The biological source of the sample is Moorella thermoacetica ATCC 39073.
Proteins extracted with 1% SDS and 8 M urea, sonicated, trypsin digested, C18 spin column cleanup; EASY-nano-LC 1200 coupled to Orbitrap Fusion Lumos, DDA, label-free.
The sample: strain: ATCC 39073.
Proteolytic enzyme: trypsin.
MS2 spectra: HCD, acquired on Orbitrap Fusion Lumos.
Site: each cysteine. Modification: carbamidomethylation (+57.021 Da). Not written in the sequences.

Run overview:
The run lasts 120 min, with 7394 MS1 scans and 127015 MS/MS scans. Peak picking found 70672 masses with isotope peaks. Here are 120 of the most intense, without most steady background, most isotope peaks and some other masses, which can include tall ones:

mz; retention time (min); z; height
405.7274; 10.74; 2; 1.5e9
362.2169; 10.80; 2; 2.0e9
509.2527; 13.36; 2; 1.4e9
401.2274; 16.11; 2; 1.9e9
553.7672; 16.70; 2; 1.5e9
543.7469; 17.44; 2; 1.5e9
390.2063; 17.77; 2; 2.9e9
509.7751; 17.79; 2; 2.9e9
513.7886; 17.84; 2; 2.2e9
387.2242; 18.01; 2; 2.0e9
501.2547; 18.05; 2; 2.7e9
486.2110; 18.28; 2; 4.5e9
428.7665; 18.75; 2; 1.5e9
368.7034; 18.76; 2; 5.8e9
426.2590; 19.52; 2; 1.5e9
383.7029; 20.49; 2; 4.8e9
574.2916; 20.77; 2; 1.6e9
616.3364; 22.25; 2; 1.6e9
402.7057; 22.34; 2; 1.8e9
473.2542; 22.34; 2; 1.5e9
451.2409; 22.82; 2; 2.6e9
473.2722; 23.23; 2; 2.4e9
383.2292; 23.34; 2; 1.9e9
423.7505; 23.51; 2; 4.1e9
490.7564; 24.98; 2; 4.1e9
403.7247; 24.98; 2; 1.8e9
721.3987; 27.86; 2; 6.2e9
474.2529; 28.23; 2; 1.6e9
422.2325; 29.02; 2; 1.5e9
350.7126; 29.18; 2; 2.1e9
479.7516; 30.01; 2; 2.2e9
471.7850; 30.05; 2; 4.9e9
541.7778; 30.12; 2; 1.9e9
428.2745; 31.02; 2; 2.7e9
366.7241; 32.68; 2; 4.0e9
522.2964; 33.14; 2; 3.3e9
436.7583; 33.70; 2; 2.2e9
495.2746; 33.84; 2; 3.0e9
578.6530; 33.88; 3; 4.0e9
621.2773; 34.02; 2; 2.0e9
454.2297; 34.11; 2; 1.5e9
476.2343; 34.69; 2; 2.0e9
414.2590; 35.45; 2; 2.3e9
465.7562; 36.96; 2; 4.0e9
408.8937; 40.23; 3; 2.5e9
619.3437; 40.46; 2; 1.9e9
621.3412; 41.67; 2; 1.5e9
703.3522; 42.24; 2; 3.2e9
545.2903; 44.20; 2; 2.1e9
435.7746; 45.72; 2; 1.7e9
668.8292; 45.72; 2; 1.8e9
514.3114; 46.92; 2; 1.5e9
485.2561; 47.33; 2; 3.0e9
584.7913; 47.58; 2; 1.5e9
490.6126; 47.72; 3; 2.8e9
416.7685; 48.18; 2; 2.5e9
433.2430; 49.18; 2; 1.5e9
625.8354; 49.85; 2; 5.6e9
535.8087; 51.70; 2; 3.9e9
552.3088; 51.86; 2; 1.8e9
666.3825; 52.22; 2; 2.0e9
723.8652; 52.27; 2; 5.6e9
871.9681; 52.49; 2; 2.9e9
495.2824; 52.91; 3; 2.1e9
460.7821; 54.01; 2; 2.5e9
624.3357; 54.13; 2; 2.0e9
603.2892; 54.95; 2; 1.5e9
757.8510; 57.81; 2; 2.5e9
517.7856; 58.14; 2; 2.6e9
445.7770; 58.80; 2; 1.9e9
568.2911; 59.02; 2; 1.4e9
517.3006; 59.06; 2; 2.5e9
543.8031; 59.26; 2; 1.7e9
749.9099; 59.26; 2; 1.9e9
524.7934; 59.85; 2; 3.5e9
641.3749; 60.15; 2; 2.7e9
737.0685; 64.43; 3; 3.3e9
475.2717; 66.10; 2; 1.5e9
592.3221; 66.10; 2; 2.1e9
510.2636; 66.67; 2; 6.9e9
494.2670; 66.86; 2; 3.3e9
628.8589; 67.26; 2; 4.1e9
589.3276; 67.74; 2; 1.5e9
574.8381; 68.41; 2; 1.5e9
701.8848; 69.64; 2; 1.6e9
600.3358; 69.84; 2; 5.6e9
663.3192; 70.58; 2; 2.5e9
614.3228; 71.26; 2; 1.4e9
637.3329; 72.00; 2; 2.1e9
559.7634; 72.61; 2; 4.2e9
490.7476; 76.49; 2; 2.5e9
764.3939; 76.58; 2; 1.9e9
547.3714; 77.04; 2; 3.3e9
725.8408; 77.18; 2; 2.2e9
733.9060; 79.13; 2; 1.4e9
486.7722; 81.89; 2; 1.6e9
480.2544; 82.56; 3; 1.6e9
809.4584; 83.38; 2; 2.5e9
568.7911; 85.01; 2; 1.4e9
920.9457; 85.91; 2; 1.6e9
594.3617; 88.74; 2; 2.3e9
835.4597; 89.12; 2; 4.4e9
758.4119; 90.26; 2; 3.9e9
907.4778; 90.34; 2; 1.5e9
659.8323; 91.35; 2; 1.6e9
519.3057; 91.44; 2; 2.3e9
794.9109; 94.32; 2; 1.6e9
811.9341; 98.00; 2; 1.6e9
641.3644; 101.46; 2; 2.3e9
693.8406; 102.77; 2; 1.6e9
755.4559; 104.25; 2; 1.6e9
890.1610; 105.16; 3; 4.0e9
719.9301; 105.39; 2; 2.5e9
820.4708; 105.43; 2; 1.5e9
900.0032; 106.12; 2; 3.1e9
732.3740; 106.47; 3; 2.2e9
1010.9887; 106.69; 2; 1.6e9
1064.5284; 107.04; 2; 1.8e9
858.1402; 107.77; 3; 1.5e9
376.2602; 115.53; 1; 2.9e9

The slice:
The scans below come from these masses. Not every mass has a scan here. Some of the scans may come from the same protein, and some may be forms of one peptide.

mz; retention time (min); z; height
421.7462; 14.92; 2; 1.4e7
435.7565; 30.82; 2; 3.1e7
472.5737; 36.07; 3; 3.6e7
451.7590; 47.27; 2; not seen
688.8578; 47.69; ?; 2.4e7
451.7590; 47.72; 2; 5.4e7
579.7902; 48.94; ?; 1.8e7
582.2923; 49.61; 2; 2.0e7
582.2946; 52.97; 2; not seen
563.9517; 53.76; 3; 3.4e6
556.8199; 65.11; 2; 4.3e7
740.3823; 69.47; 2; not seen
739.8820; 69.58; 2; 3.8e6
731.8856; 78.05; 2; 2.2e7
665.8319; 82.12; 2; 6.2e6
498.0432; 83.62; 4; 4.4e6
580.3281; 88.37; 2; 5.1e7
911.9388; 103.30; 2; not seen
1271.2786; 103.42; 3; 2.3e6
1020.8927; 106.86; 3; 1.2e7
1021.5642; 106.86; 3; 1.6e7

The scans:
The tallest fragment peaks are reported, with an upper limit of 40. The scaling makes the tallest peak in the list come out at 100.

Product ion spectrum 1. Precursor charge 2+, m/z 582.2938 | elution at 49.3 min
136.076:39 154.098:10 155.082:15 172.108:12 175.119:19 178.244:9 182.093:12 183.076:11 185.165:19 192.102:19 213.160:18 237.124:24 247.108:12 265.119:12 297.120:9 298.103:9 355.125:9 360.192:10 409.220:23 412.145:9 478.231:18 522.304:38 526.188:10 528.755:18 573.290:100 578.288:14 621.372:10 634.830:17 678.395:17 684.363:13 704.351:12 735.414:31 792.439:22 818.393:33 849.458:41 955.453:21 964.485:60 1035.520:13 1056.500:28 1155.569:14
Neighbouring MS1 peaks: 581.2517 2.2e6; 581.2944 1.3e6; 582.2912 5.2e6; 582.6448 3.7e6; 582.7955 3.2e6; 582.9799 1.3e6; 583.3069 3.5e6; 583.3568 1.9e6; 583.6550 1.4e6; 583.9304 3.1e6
Ions assigned: 175.119 y1, 409.220 y3, 522.304 y4, 621.372 y5, 678.395 y6, 735.414 y7, 792.439 y8, 849.458 y9, 964.485 y10, 1035.520 y11, 182.093 b2-18, 183.076 b2-17, 297.120 b3-18, 298.103 b3-17, 355.125 b4-17, 412.145 b5-17, 526.188 b7-17, 172.108 a2, 573.290 prec-18^2, 185.165 internal VL-28, 213.160 internal VL
Match: QADGGGGVLSFR [0.99]
Another precursor seems to contribute: YTIVIVTHNMQQAAR, charge 3, m/z 582.31; its peaks: 265.119 b2, 704.351 y6, 818.393 y7, 955.453 y8, 1056.500 y9, 1155.569 y10

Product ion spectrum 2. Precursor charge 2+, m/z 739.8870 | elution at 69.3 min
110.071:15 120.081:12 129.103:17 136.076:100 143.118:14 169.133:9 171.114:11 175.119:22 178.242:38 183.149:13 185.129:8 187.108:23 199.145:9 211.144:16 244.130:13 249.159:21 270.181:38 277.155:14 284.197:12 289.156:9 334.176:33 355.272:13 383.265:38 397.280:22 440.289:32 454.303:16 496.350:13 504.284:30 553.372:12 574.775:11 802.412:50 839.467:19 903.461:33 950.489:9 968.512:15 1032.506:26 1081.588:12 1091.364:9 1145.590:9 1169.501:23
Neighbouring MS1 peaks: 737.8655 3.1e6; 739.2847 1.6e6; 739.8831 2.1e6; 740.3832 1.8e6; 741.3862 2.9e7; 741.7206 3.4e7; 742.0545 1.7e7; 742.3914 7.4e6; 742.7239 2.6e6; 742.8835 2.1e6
Ions assigned: 504.284 y4, 802.412 y7, 903.461 y8, 1032.506 y9, 1145.590 y10, 171.114 b2, 334.176 b3, 129.103 y1-18, 440.289 y4-64, 839.467 y8-64, 968.512 y9-64, 1081.588 y10-64, 143.118 a2, 136.076 imm(Y)
Match: GLYLETPSNPLM[Oxidation]K [0.90]

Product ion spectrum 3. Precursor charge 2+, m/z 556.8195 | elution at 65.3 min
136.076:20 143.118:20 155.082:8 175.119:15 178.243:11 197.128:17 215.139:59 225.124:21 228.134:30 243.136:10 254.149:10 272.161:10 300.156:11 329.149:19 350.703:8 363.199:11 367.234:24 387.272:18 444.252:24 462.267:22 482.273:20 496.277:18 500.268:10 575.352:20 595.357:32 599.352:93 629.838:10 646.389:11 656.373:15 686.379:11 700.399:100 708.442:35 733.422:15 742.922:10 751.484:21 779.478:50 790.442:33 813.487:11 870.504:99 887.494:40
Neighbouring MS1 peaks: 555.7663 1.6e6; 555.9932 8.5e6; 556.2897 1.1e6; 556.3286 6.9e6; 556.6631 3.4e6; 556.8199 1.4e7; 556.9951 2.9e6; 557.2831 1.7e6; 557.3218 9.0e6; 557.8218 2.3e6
Ions assigned: 175.119 y1, 387.272 y3, 599.352 y5, 700.399 y6, 350.703 y6^2, 813.487 y7, 870.504 y8, 243.136 b2, 300.156 b3, 225.124 b2-18, 496.277 b5-18, 215.139 a2, 272.161 a3
Match: ELGITPDLVR [0.99]
Another precursor seems to contribute: LRPDLLAPGSALVSTR, charge 3, m/z 555.99; its peaks: 363.199 y3, 462.267 y4, 482.273 b4, 575.352 y5, 595.357 b5, 646.389 y6, 708.442 b6, 733.422 y7, 779.478 b7, 790.442 y8, 887.494 y9

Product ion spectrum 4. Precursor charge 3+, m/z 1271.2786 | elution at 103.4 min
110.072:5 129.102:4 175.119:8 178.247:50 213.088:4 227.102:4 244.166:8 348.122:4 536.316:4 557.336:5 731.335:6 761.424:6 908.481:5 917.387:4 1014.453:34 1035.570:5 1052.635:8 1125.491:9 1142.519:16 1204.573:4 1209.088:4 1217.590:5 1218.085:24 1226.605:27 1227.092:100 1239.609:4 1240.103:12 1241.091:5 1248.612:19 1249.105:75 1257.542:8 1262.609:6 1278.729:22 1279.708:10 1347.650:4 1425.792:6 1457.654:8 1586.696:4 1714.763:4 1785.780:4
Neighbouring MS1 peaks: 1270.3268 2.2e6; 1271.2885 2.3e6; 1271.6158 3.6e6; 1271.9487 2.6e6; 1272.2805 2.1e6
Ions assigned: 175.119 y1, 731.335 y5, 1014.453 y8, 1142.519 y9, 1257.542 y10, 1457.654 y12, 1586.696 y13, 1714.763 y14, 1785.780 y15, 1204.573 y33^3, 1125.491 y9-17, 110.072 imm(H)
Match: LSMDSATGGVSIPIHQSVVFAQESLDQPGEYEYTR [0.90]

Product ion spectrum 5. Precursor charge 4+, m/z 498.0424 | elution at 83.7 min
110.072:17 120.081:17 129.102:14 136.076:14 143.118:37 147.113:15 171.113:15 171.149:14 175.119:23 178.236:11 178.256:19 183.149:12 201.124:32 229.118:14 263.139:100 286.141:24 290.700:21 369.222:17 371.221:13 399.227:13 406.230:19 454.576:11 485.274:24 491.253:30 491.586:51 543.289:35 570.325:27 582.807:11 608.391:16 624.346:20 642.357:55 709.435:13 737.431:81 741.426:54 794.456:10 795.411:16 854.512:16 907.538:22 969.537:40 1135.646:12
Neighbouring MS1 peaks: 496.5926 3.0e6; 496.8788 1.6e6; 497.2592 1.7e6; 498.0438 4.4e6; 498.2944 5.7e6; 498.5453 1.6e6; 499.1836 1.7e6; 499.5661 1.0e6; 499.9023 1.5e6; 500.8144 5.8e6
Ions assigned: 147.113 y1, 406.230 y4, 543.289 y5, 642.357 y6, 741.426 y7, 371.221 y7^2, 854.512 y8, 969.537 y9, 485.274 y9^2, 570.325 y11^2, 608.391 b5, 737.431 b6, 369.222 b6^2, 907.538 b8, 1135.646 b10, 129.102 y1-18, 263.139 y5-18^2, 624.346 y6-18, 709.435 a6, 143.118 internal LG-28, 171.113 internal LG, 201.124 internal ID-28, 229.118 internal ID, 286.141 internal GID, 399.227 internal LGID, 110.072 imm(H)
Match: LQRPLELGIDIVVHSATK [0.99]

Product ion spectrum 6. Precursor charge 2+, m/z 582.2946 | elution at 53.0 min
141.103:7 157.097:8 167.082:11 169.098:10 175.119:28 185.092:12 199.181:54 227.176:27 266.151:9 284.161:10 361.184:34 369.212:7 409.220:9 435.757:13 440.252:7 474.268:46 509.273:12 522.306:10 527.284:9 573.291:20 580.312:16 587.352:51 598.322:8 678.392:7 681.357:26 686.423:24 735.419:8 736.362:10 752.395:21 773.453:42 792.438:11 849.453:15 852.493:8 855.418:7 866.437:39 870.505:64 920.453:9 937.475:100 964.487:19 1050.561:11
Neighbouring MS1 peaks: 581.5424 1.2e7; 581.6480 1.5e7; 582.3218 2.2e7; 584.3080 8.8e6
Same precursor as scan 1, but 4 min later. Shared peaks include scan 1's y1, y3, y4, y6, y7, y8, y9 and y10.
Ions assigned: 175.119 y1, 409.220 y3, 522.306 y4, 678.392 y6, 735.419 y7, 792.438 y8, 849.453 y9, 964.487 y10, 573.291 prec-18^2
Match: QADGGGGVLSFR [0.99]
Another precursor seems to contribute: LLANATELYR, charge 2, m/z 582.33; its peaks: 227.176 b2, 580.312 y4, 681.357 y5, 752.395 y6, 866.437 y7, 937.475 y8, 1050.561 y9

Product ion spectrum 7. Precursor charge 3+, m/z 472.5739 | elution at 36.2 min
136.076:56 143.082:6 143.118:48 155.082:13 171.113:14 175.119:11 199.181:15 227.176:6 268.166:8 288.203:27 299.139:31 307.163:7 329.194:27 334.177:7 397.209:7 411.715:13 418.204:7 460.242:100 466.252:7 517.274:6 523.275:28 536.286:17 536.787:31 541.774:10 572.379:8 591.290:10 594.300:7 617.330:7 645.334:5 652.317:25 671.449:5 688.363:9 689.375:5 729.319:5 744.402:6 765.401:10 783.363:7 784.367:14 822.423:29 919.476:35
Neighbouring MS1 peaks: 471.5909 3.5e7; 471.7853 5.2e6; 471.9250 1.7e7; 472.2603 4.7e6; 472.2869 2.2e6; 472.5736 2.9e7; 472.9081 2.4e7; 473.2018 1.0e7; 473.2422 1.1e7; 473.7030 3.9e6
Ions assigned: 175.119 y1, 329.194 y3, 466.252 y4, 523.275 y5, 652.317 y6, 765.401 y7, 822.423 y8, 411.715 y8^2, 919.476 y9, 460.242 y9^2, 541.774 y10^2, 171.113 b2, 334.177 b3, 143.118 a2, 155.082 internal PG, 268.166 internal PGL, 397.209 internal PGLE, 591.290 internal PGLEGH, 136.076 imm(Y)
Match: AVYYPGLEGHPGR [0.99]

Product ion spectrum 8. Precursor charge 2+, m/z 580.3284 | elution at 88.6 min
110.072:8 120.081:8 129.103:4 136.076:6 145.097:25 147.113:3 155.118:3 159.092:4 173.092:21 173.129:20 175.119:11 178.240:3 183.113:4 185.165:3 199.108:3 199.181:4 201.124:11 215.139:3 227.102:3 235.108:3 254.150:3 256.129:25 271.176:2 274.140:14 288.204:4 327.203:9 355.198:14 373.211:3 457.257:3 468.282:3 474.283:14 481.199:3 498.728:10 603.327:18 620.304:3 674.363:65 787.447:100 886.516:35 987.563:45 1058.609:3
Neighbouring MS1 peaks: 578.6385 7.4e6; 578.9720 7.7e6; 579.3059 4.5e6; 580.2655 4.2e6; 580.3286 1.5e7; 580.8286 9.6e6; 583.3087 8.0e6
Ions assigned: 175.119 y1, 288.204 y2, 474.283 y3, 603.327 y4, 674.363 y5, 787.447 y6, 886.516 y7, 987.563 y8, 1058.609 y9, 173.092 b2, 274.140 b3, 373.211 b4, 271.176 y2-17, 457.257 y3-17, 256.129 b3-18, 355.198 b4-18, 468.282 b5-18, 145.097 a2, 173.129 internal TV-28, 183.113 internal TV-18, 201.124 internal TV, 159.092 imm(W)
Match: TATVLAEWLR [0.99]

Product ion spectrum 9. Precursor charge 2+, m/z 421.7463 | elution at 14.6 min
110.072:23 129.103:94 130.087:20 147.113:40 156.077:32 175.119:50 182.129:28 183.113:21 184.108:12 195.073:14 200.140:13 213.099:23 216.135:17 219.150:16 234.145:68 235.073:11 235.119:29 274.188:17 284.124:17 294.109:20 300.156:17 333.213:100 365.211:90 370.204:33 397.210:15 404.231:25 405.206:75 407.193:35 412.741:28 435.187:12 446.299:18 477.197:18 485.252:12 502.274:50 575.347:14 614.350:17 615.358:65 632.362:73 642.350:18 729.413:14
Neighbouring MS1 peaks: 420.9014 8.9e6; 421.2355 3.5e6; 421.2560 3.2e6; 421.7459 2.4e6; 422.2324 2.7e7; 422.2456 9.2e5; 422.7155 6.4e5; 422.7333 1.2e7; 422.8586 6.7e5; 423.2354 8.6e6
Ions assigned: 175.119 y1, 274.188 y2, 502.274 y4, 615.358 y5, 485.252 y4-17, 200.140 a2, 412.741 prec-18^2
Match: QVINNVR [0.98]
Another precursor seems to contribute: NPGEIVSK, charge 2, m/z 422.23; its peaks: 147.113 y1, 234.145 y2, 333.213 y3, 446.299 y4, 632.362 y6, 729.413 y7

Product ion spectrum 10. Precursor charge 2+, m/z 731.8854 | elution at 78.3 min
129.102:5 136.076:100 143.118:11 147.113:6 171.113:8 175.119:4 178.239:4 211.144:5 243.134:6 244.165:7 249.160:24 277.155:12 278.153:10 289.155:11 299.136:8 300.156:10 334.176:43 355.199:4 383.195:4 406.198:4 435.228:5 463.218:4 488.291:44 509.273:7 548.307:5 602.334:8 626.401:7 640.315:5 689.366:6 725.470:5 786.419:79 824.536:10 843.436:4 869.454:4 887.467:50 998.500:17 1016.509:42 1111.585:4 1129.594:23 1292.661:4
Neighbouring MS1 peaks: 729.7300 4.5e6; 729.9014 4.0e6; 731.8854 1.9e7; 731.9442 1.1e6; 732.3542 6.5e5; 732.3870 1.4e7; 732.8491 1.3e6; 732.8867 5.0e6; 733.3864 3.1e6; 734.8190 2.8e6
Compared with scan 2, this peptide measures about 16.00 Da lighter. Recurring here: that scan's b2 and b3. Moved by the same mass: that scan's y4 to 488.291, y7 to 786.419, y8 to 887.467, y9 to 1016.509, y10 to 1129.594.
Ions assigned: 147.113 y1, 278.153 y2, 488.291 y4, 602.334 y5, 689.366 y6, 786.419 y7, 887.467 y8, 1016.509 y9, 1129.594 y10, 1292.661 y11, 171.113 b2, 334.176 b3, 129.102 y1-18, 869.454 y8-18, 435.228 y8-18^2, 998.500 y9-18, 1111.585 y10-18, 143.118 a2, 211.144 internal PL, 243.134 internal LE, 249.160 internal LY-28, 277.155 internal LY, 299.136 internal PSN, 406.198 internal YLE, 509.273 internal PSNPL, 640.315 internal PSNPLM, 136.076 imm(Y)
Match: GLYLETPSNPLMK [0.99]

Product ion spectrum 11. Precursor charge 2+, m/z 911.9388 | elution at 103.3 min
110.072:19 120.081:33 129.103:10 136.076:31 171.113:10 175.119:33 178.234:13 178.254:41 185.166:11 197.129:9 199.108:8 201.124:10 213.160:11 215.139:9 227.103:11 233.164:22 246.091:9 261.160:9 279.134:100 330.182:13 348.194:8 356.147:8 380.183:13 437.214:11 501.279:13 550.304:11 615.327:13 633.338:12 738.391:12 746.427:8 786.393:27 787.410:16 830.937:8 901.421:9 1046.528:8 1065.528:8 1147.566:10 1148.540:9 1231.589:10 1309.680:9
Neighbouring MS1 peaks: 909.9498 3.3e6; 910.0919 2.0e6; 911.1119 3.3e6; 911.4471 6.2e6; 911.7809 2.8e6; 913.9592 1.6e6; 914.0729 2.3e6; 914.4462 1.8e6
Ions assigned: 279.134 y2, 380.183 y3, 437.214 b4, 550.304 b5, 633.338 b6-18, 746.427 b7-18, 1046.528 b10-18, 1147.566 b11-18, 1148.540 b11-17, 171.113 internal GL, 197.129 internal IT-18, 199.108 internal TP, 215.139 internal IT, 110.072 imm(H), 120.081 imm(F), 136.076 imm(Y)
Match: EHGLITIADNTFMTPY [0.90]

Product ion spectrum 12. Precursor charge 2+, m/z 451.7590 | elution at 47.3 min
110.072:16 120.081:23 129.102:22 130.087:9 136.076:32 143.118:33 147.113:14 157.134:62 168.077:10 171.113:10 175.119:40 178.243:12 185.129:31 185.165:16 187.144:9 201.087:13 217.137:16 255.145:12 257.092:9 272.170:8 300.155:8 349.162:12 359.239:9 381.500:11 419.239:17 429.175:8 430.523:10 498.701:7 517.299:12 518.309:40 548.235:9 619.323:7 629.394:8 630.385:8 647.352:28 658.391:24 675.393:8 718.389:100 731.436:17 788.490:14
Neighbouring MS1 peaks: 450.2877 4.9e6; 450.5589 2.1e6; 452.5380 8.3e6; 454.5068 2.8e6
Ions assigned: 175.119 y1, 272.170 y2, 419.239 y3, 518.309 y4, 647.352 y5, 718.389 y6, 185.129 b2, 255.145 y2-17, 157.134 a2, 201.087 internal AE, 300.155 internal AEV, 120.081 imm(F)
Match: ALAEVFPR [0.99]

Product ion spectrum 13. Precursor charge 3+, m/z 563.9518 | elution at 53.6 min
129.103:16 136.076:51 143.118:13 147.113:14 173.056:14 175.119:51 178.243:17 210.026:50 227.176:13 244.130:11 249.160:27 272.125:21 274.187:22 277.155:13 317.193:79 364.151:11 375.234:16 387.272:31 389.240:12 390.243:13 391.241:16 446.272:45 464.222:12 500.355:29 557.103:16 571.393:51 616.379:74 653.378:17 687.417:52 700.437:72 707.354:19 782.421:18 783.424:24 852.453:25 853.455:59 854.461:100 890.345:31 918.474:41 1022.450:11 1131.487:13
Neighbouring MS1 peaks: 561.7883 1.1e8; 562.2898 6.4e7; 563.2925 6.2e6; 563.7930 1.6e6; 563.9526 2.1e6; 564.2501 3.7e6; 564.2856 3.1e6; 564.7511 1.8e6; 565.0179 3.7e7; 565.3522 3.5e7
Ions assigned: 175.119 y1, 375.234 y3, 446.272 y4, 616.379 y6, 687.417 y7, 707.354 y14^2, 277.155 b2, 890.345 b8, 1131.487 b11, 249.160 a2, 136.076 imm(Y)
Match: YLGGHSDCLAGLAVTR [0.99]

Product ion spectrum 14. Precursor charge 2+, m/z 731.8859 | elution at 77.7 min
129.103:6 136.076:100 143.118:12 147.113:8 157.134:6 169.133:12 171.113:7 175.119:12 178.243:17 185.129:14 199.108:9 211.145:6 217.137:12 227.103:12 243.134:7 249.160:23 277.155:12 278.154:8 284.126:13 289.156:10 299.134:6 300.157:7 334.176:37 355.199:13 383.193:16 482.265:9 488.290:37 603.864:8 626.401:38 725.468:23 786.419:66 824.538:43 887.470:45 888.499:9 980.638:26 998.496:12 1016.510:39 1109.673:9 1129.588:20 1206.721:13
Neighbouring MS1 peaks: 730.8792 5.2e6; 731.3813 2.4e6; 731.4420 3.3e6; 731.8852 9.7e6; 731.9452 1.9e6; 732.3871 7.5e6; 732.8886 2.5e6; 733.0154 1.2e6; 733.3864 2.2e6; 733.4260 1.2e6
Same precursor as scan 10. The peaks in common include that scan's b3, y1, y2, y4, y7, y8, y9 and y10.
Ions assigned: 147.113 y1, 278.154 y2, 488.290 y4, 786.419 y7, 887.470 y8, 1016.510 y9, 1129.588 y10, 171.113 b2, 334.176 b3, 129.103 y1-18, 998.496 y9-18, 143.118 a2, 199.108 internal TP, 211.145 internal PL, 243.134 internal LE, 249.160 internal LY-28, 277.155 internal LY, 299.134 internal PSN, 136.076 imm(Y)
Match: GLYLETPSNPLMK [0.99]
Another precursor seems to contribute: LAAPEGVVVPLAAVR, charge 2, m/z 731.44; its peaks: 175.119 y1, 185.129 b2, 482.265 b5, 626.401 y6, 725.468 y7, 824.538 y8, 1109.673 y11, 1206.721 y12

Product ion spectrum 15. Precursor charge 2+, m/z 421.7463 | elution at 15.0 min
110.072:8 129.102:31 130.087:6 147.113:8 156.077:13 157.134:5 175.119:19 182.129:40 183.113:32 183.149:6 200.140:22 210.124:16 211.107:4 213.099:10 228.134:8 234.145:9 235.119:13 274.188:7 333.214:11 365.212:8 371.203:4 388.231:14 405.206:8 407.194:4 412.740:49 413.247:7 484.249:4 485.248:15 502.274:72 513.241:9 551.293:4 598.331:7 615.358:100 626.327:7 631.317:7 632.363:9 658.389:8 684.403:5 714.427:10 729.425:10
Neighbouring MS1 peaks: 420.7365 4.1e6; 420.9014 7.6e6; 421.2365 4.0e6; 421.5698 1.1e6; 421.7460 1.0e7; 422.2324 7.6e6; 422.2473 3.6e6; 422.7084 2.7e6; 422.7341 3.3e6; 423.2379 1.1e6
Same precursor as scan 9 and at about the same time. The peaks in common include that scan's y1, y2, y4 and y5.
Ions assigned: 175.119 y1, 274.188 y2, 388.231 y3, 502.274 y4, 615.358 y5, 714.427 y6, 228.134 b2, 371.203 y3-17, 485.248 y4-17, 598.331 y5-17, 210.124 b2-18, 211.107 b2-17, 551.293 b5-18, 200.140 a2, 412.740 prec-18^2
Match: QVINNVR [0.99]

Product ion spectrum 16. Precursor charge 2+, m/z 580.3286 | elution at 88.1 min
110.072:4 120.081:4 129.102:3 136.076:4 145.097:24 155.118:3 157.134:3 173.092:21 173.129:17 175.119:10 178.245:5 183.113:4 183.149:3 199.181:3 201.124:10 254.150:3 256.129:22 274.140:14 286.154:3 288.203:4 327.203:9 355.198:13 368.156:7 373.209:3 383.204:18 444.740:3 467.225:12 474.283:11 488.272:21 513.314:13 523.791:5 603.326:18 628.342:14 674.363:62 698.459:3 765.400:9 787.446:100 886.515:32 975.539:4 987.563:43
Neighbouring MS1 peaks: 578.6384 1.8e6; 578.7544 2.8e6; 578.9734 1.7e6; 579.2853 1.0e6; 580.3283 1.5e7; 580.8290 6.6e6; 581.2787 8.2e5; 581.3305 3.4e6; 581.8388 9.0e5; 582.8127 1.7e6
The same precursor as scan 8. Shared peaks include scan 8's y1, y2, y3, y4, y5, y6, y7 and y8.
Ions assigned: 175.119 y1, 288.203 y2, 474.283 y3, 603.326 y4, 674.363 y5, 787.446 y6, 886.515 y7, 987.563 y8, 173.092 b2, 274.140 b3, 373.209 b4, 256.129 b3-18, 355.198 b4-18, 145.097 a2, 173.129 internal TV-28, 183.113 internal TV-18, 201.124 internal TV
Match: TATVLAEWLR [0.99]

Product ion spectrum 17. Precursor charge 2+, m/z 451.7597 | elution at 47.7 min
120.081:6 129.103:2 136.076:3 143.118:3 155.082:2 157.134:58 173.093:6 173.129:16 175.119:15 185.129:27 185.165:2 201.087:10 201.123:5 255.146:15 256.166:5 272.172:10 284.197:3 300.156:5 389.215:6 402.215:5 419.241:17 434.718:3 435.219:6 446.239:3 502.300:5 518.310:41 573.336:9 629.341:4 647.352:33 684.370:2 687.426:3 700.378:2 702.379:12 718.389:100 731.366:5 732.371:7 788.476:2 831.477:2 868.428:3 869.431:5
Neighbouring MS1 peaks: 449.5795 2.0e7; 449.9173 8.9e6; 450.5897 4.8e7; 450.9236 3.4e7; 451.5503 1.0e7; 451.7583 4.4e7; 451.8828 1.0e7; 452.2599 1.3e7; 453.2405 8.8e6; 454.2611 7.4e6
The same precursor as scan 12 and at about the same time. Shared peaks include that scan's b2, y1, y2, y3, y4, y5 and y6.
Ions assigned: 175.119 y1, 272.172 y2, 419.241 y3, 518.310 y4, 647.352 y5, 718.389 y6, 831.477 y7, 185.129 b2, 256.166 b3, 255.146 y2-17, 402.215 y3-17, 629.341 y5-18, 700.378 y6-18, 157.134 a2, 173.093 internal AE-28, 201.087 internal AE, 300.156 internal AEV, 120.081 imm(F)
Match: ALAEVFPR [0.99]

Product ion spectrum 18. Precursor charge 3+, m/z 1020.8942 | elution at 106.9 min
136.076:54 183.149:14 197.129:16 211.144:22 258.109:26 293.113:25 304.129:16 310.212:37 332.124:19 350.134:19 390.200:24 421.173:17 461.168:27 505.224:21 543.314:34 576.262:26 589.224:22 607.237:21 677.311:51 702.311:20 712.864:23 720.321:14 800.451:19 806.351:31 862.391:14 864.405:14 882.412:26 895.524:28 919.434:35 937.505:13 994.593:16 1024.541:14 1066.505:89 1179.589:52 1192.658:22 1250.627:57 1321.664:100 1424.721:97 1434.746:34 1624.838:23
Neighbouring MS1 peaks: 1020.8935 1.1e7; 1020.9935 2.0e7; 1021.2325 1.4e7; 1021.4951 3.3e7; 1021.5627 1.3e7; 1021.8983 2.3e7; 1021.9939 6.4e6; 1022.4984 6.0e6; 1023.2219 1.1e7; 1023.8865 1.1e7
Ions assigned: 543.314 y5, 800.451 y8, 937.505 y9, 1024.541 y10, 1424.721 y14, 712.864 y14^2, 1624.838 y16, 211.144 b2, 310.212 b3, 895.524 b10, 994.593 b11, 1192.658 b13-18, 183.149 a2
Match: LPVIGSSLGAVESIISLPATMSHGSLPGELK [0.90]

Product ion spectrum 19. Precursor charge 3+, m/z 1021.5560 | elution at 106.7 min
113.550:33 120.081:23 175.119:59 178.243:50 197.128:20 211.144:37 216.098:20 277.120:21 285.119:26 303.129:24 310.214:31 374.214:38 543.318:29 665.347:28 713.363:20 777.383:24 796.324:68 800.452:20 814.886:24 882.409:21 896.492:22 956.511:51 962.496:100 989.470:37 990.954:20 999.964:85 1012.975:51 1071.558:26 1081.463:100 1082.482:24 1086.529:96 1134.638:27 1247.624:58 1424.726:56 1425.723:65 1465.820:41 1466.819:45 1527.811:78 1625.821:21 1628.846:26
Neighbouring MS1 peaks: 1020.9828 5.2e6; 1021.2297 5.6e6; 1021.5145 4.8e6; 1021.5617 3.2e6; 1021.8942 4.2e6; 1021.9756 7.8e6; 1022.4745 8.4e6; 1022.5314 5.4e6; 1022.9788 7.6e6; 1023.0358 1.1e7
Ions assigned: 543.318 y5, 800.452 y8, 1424.726 y14, 211.144 b2, 310.214 b3, 1425.723 y14 M+1
Match: LPVIGSSLGAVESIISLPATMSHGSLPGELK picked at isotope +2 [0.60] / anything else [0.40]

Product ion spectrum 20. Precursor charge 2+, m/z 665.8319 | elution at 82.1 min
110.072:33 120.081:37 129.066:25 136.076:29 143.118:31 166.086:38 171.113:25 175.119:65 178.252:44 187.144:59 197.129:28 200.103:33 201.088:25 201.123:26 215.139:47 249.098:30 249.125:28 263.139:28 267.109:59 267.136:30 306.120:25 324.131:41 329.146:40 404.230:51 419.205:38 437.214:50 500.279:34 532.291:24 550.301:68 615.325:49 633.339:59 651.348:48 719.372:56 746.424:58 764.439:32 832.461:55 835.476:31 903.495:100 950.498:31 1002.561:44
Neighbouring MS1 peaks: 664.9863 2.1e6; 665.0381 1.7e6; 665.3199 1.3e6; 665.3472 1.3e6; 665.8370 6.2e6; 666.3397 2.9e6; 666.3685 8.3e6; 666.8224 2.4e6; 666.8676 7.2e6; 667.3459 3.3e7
Ions assigned: 166.086 y1, 267.136 y2, 267.109 b2, 324.131 b3, 437.214 b4, 550.301 b5, 651.348 b6, 764.439 b7, 835.476 b8, 950.498 b9, 249.125 y2-18, 249.098 b2-18, 306.120 b3-18, 419.205 b4-18, 532.291 b5-18, 633.339 b6-18, 746.424 b7-18, 143.118 internal GL-28, 171.113 internal GL, 187.144 internal IT-28, 197.129 internal IT-18, 215.139 internal IT, 110.072 imm(H), 120.081 imm(F)
Match: EHGLITIADNTF [0.90]

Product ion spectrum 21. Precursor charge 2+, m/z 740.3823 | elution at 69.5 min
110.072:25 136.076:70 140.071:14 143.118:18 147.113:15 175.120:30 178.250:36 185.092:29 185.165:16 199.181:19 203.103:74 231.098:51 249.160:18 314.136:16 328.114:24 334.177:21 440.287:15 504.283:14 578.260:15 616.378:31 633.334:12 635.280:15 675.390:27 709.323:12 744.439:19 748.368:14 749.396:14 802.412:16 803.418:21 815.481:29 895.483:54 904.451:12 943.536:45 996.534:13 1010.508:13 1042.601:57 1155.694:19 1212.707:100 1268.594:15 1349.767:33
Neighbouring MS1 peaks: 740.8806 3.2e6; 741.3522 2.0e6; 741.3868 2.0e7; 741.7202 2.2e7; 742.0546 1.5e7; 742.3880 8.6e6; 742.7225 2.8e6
Ions assigned: 147.113 y1, 504.283 y4, 802.412 y7, 334.177 b3, 440.287 y4-64, 143.118 a2, 136.076 imm(Y), 803.418 y7 M+1
Match: GLYLETPSNPLM[Oxidation]K picked at isotope +1 [0.40] / anything else [0.60]

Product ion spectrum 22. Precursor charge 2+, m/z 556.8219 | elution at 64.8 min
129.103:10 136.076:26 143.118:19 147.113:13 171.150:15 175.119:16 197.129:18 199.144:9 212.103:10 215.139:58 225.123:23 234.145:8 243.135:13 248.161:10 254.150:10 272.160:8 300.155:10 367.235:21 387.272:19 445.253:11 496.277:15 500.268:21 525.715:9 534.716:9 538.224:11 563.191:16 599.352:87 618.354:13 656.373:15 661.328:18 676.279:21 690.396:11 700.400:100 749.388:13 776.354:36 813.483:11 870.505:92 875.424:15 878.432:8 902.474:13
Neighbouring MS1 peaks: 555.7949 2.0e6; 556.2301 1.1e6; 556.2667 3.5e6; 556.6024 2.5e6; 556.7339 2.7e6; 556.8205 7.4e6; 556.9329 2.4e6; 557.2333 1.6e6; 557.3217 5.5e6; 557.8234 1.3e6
Same precursor as scan 3 and at about the same time. Shared peaks include scan 3's b2, b3, y1, y3, y5, y6, y7 and y8.
Ions assigned: 175.119 y1, 387.272 y3, 599.352 y5, 700.400 y6, 813.483 y7, 870.505 y8, 243.135 b2, 300.155 b3, 225.123 b2-18, 496.277 b5-18, 215.139 a2, 272.160 a3
Match: ELGITPDLVR [0.99]
Another precursor seems to contribute: M[Oxidation]DHYILEMQEITK, charge 3, m/z 556.27; its peaks: 147.113 y1, 248.161 y2, 563.191 b4, 676.279 b5, 749.388 y6, 878.432 y7

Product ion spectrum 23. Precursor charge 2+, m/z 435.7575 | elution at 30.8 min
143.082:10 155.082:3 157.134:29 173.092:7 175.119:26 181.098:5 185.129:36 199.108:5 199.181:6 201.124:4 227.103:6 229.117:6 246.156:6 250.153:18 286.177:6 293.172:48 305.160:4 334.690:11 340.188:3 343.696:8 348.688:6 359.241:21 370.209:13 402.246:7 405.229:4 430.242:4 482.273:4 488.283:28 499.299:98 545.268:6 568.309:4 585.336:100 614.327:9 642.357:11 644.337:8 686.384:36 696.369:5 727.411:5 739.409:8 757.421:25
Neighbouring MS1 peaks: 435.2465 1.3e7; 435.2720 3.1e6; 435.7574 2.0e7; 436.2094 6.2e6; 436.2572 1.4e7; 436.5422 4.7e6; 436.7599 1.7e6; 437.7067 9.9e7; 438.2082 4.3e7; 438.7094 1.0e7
Ions assigned: 175.119 y1, 246.156 y2, 359.241 y3, 488.283 y4, 585.336 y5, 293.172 y5^2, 686.384 y6, 343.696 y6^2, 757.421 y7, 185.129 b2, 286.177 b3, 568.309 y5-17, 334.690 y6-18^2, 739.409 y7-18, 370.209 y7-18^2, 157.134 a2, 155.082 internal AT-18, 173.092 internal AT, 181.098 internal TP-18, 199.108 internal TP, 227.103 internal PE, 340.188 internal PEL
Match: LATPELAR [0.99]

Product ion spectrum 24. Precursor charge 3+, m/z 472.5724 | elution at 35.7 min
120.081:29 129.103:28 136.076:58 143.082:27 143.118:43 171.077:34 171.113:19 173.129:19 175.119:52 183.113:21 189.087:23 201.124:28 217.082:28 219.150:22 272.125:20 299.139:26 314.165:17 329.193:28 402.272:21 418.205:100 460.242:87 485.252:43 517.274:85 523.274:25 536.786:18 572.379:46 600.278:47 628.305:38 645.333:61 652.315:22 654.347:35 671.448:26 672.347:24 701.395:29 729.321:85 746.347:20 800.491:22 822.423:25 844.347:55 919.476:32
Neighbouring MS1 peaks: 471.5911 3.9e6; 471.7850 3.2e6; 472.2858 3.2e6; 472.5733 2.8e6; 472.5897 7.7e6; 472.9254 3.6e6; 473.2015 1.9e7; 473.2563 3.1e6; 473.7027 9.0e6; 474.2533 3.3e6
The same precursor as scan 7. Shared peaks include scan 7's b2, y1, y3, y5, y6, y8, y9 and y9^2.
Ions assigned: 175.119 y1, 329.193 y3, 523.274 y5, 652.315 y6, 822.423 y8, 919.476 y9, 460.242 y9^2, 171.113 b2, 143.118 a2, 136.076 imm(Y)
Match: AVYYPGLEGHPGR [0.99]
Another precursor seems to contribute: AAEVAVALAK, charge 2, m/z 471.78; its peaks: 143.082 b2, 272.125 b3, 402.272 y4, 572.379 y6, 671.448 y7, 800.491 y8

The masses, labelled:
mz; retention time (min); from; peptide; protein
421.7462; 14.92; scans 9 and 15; QVINNVR; cysteine-S-conjugate beta-lyase (Q2RH03)
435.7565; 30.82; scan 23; LATPELAR; cysteine-S-conjugate beta-lyase (Q2RH03)
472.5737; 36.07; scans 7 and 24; AVYYPGLEGHPGR; cysteine-S-conjugate beta-lyase (Q2RH03)
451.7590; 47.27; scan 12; ALAEVFPR; cysteine-S-conjugate beta-lyase (Q2RH03)
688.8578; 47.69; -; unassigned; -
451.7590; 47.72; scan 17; ALAEVFPR; cysteine-S-conjugate beta-lyase (Q2RH03)
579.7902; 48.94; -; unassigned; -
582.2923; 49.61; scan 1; QADGGGGVLSFR; cysteine-S-conjugate beta-lyase (Q2RH03)
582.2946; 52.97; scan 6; QADGGGGVLSFR; cysteine-S-conjugate beta-lyase (Q2RH03)
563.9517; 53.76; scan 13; YLGGHSDCLAGLAVTR; cysteine-S-conjugate beta-lyase (Q2RH03)
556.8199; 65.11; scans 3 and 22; ELGITPDLVR; cysteine-S-conjugate beta-lyase (Q2RH03)
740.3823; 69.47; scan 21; GLYLETPSNPLM[Oxidation]K picked at isotope +1 (only a guess); cysteine-S-conjugate beta-lyase (Q2RH03), if the peptide is right
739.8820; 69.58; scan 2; GLYLETPSNPLM[Oxidation]K; cysteine-S-conjugate beta-lyase (Q2RH03)
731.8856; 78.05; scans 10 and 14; GLYLETPSNPLMK; cysteine-S-conjugate beta-lyase (Q2RH03)
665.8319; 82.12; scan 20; EHGLITIADNTF; cysteine-S-conjugate beta-lyase (Q2RH03)
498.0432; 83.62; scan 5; LQRPLELGIDIVVHSATK; cysteine-S-conjugate beta-lyase (Q2RH03)
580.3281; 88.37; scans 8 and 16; TATVLAEWLR; cysteine-S-conjugate beta-lyase (Q2RH03)
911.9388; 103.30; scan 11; EHGLITIADNTFMTPY; cysteine-S-conjugate beta-lyase (Q2RH03)
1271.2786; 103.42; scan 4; LSMDSATGGVSIPIHQSVVFAQESLDQPGEYEYTR; cysteine-S-conjugate beta-lyase (Q2RH03)
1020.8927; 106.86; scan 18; LPVIGSSLGAVESIISLPATMSHGSLPGELK; cysteine-S-conjugate beta-lyase (Q2RH03)
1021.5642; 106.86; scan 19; LPVIGSSLGAVESIISLPATMSHGSLPGELK picked at isotope +2 (uncertain); cysteine-S-conjugate beta-lyase (Q2RH03), if the peptide is right

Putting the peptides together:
- Scans 1, 2, 3, 4, 5, 6, 7, 8, 9, 10, 11, 12, 13, 14, 15, 16, 17, 18, 20, 22, 23 and 24: 14 peptides of cysteine-S-conjugate beta-lyase (Moth_1990, Q2RH03). These scans cover residues 12-46, 104-111, 137-149, 162-211, 255-264, 271-283, 289-346 and 348-357 of its 383 residues. Scans 19 and 21 may belong here too.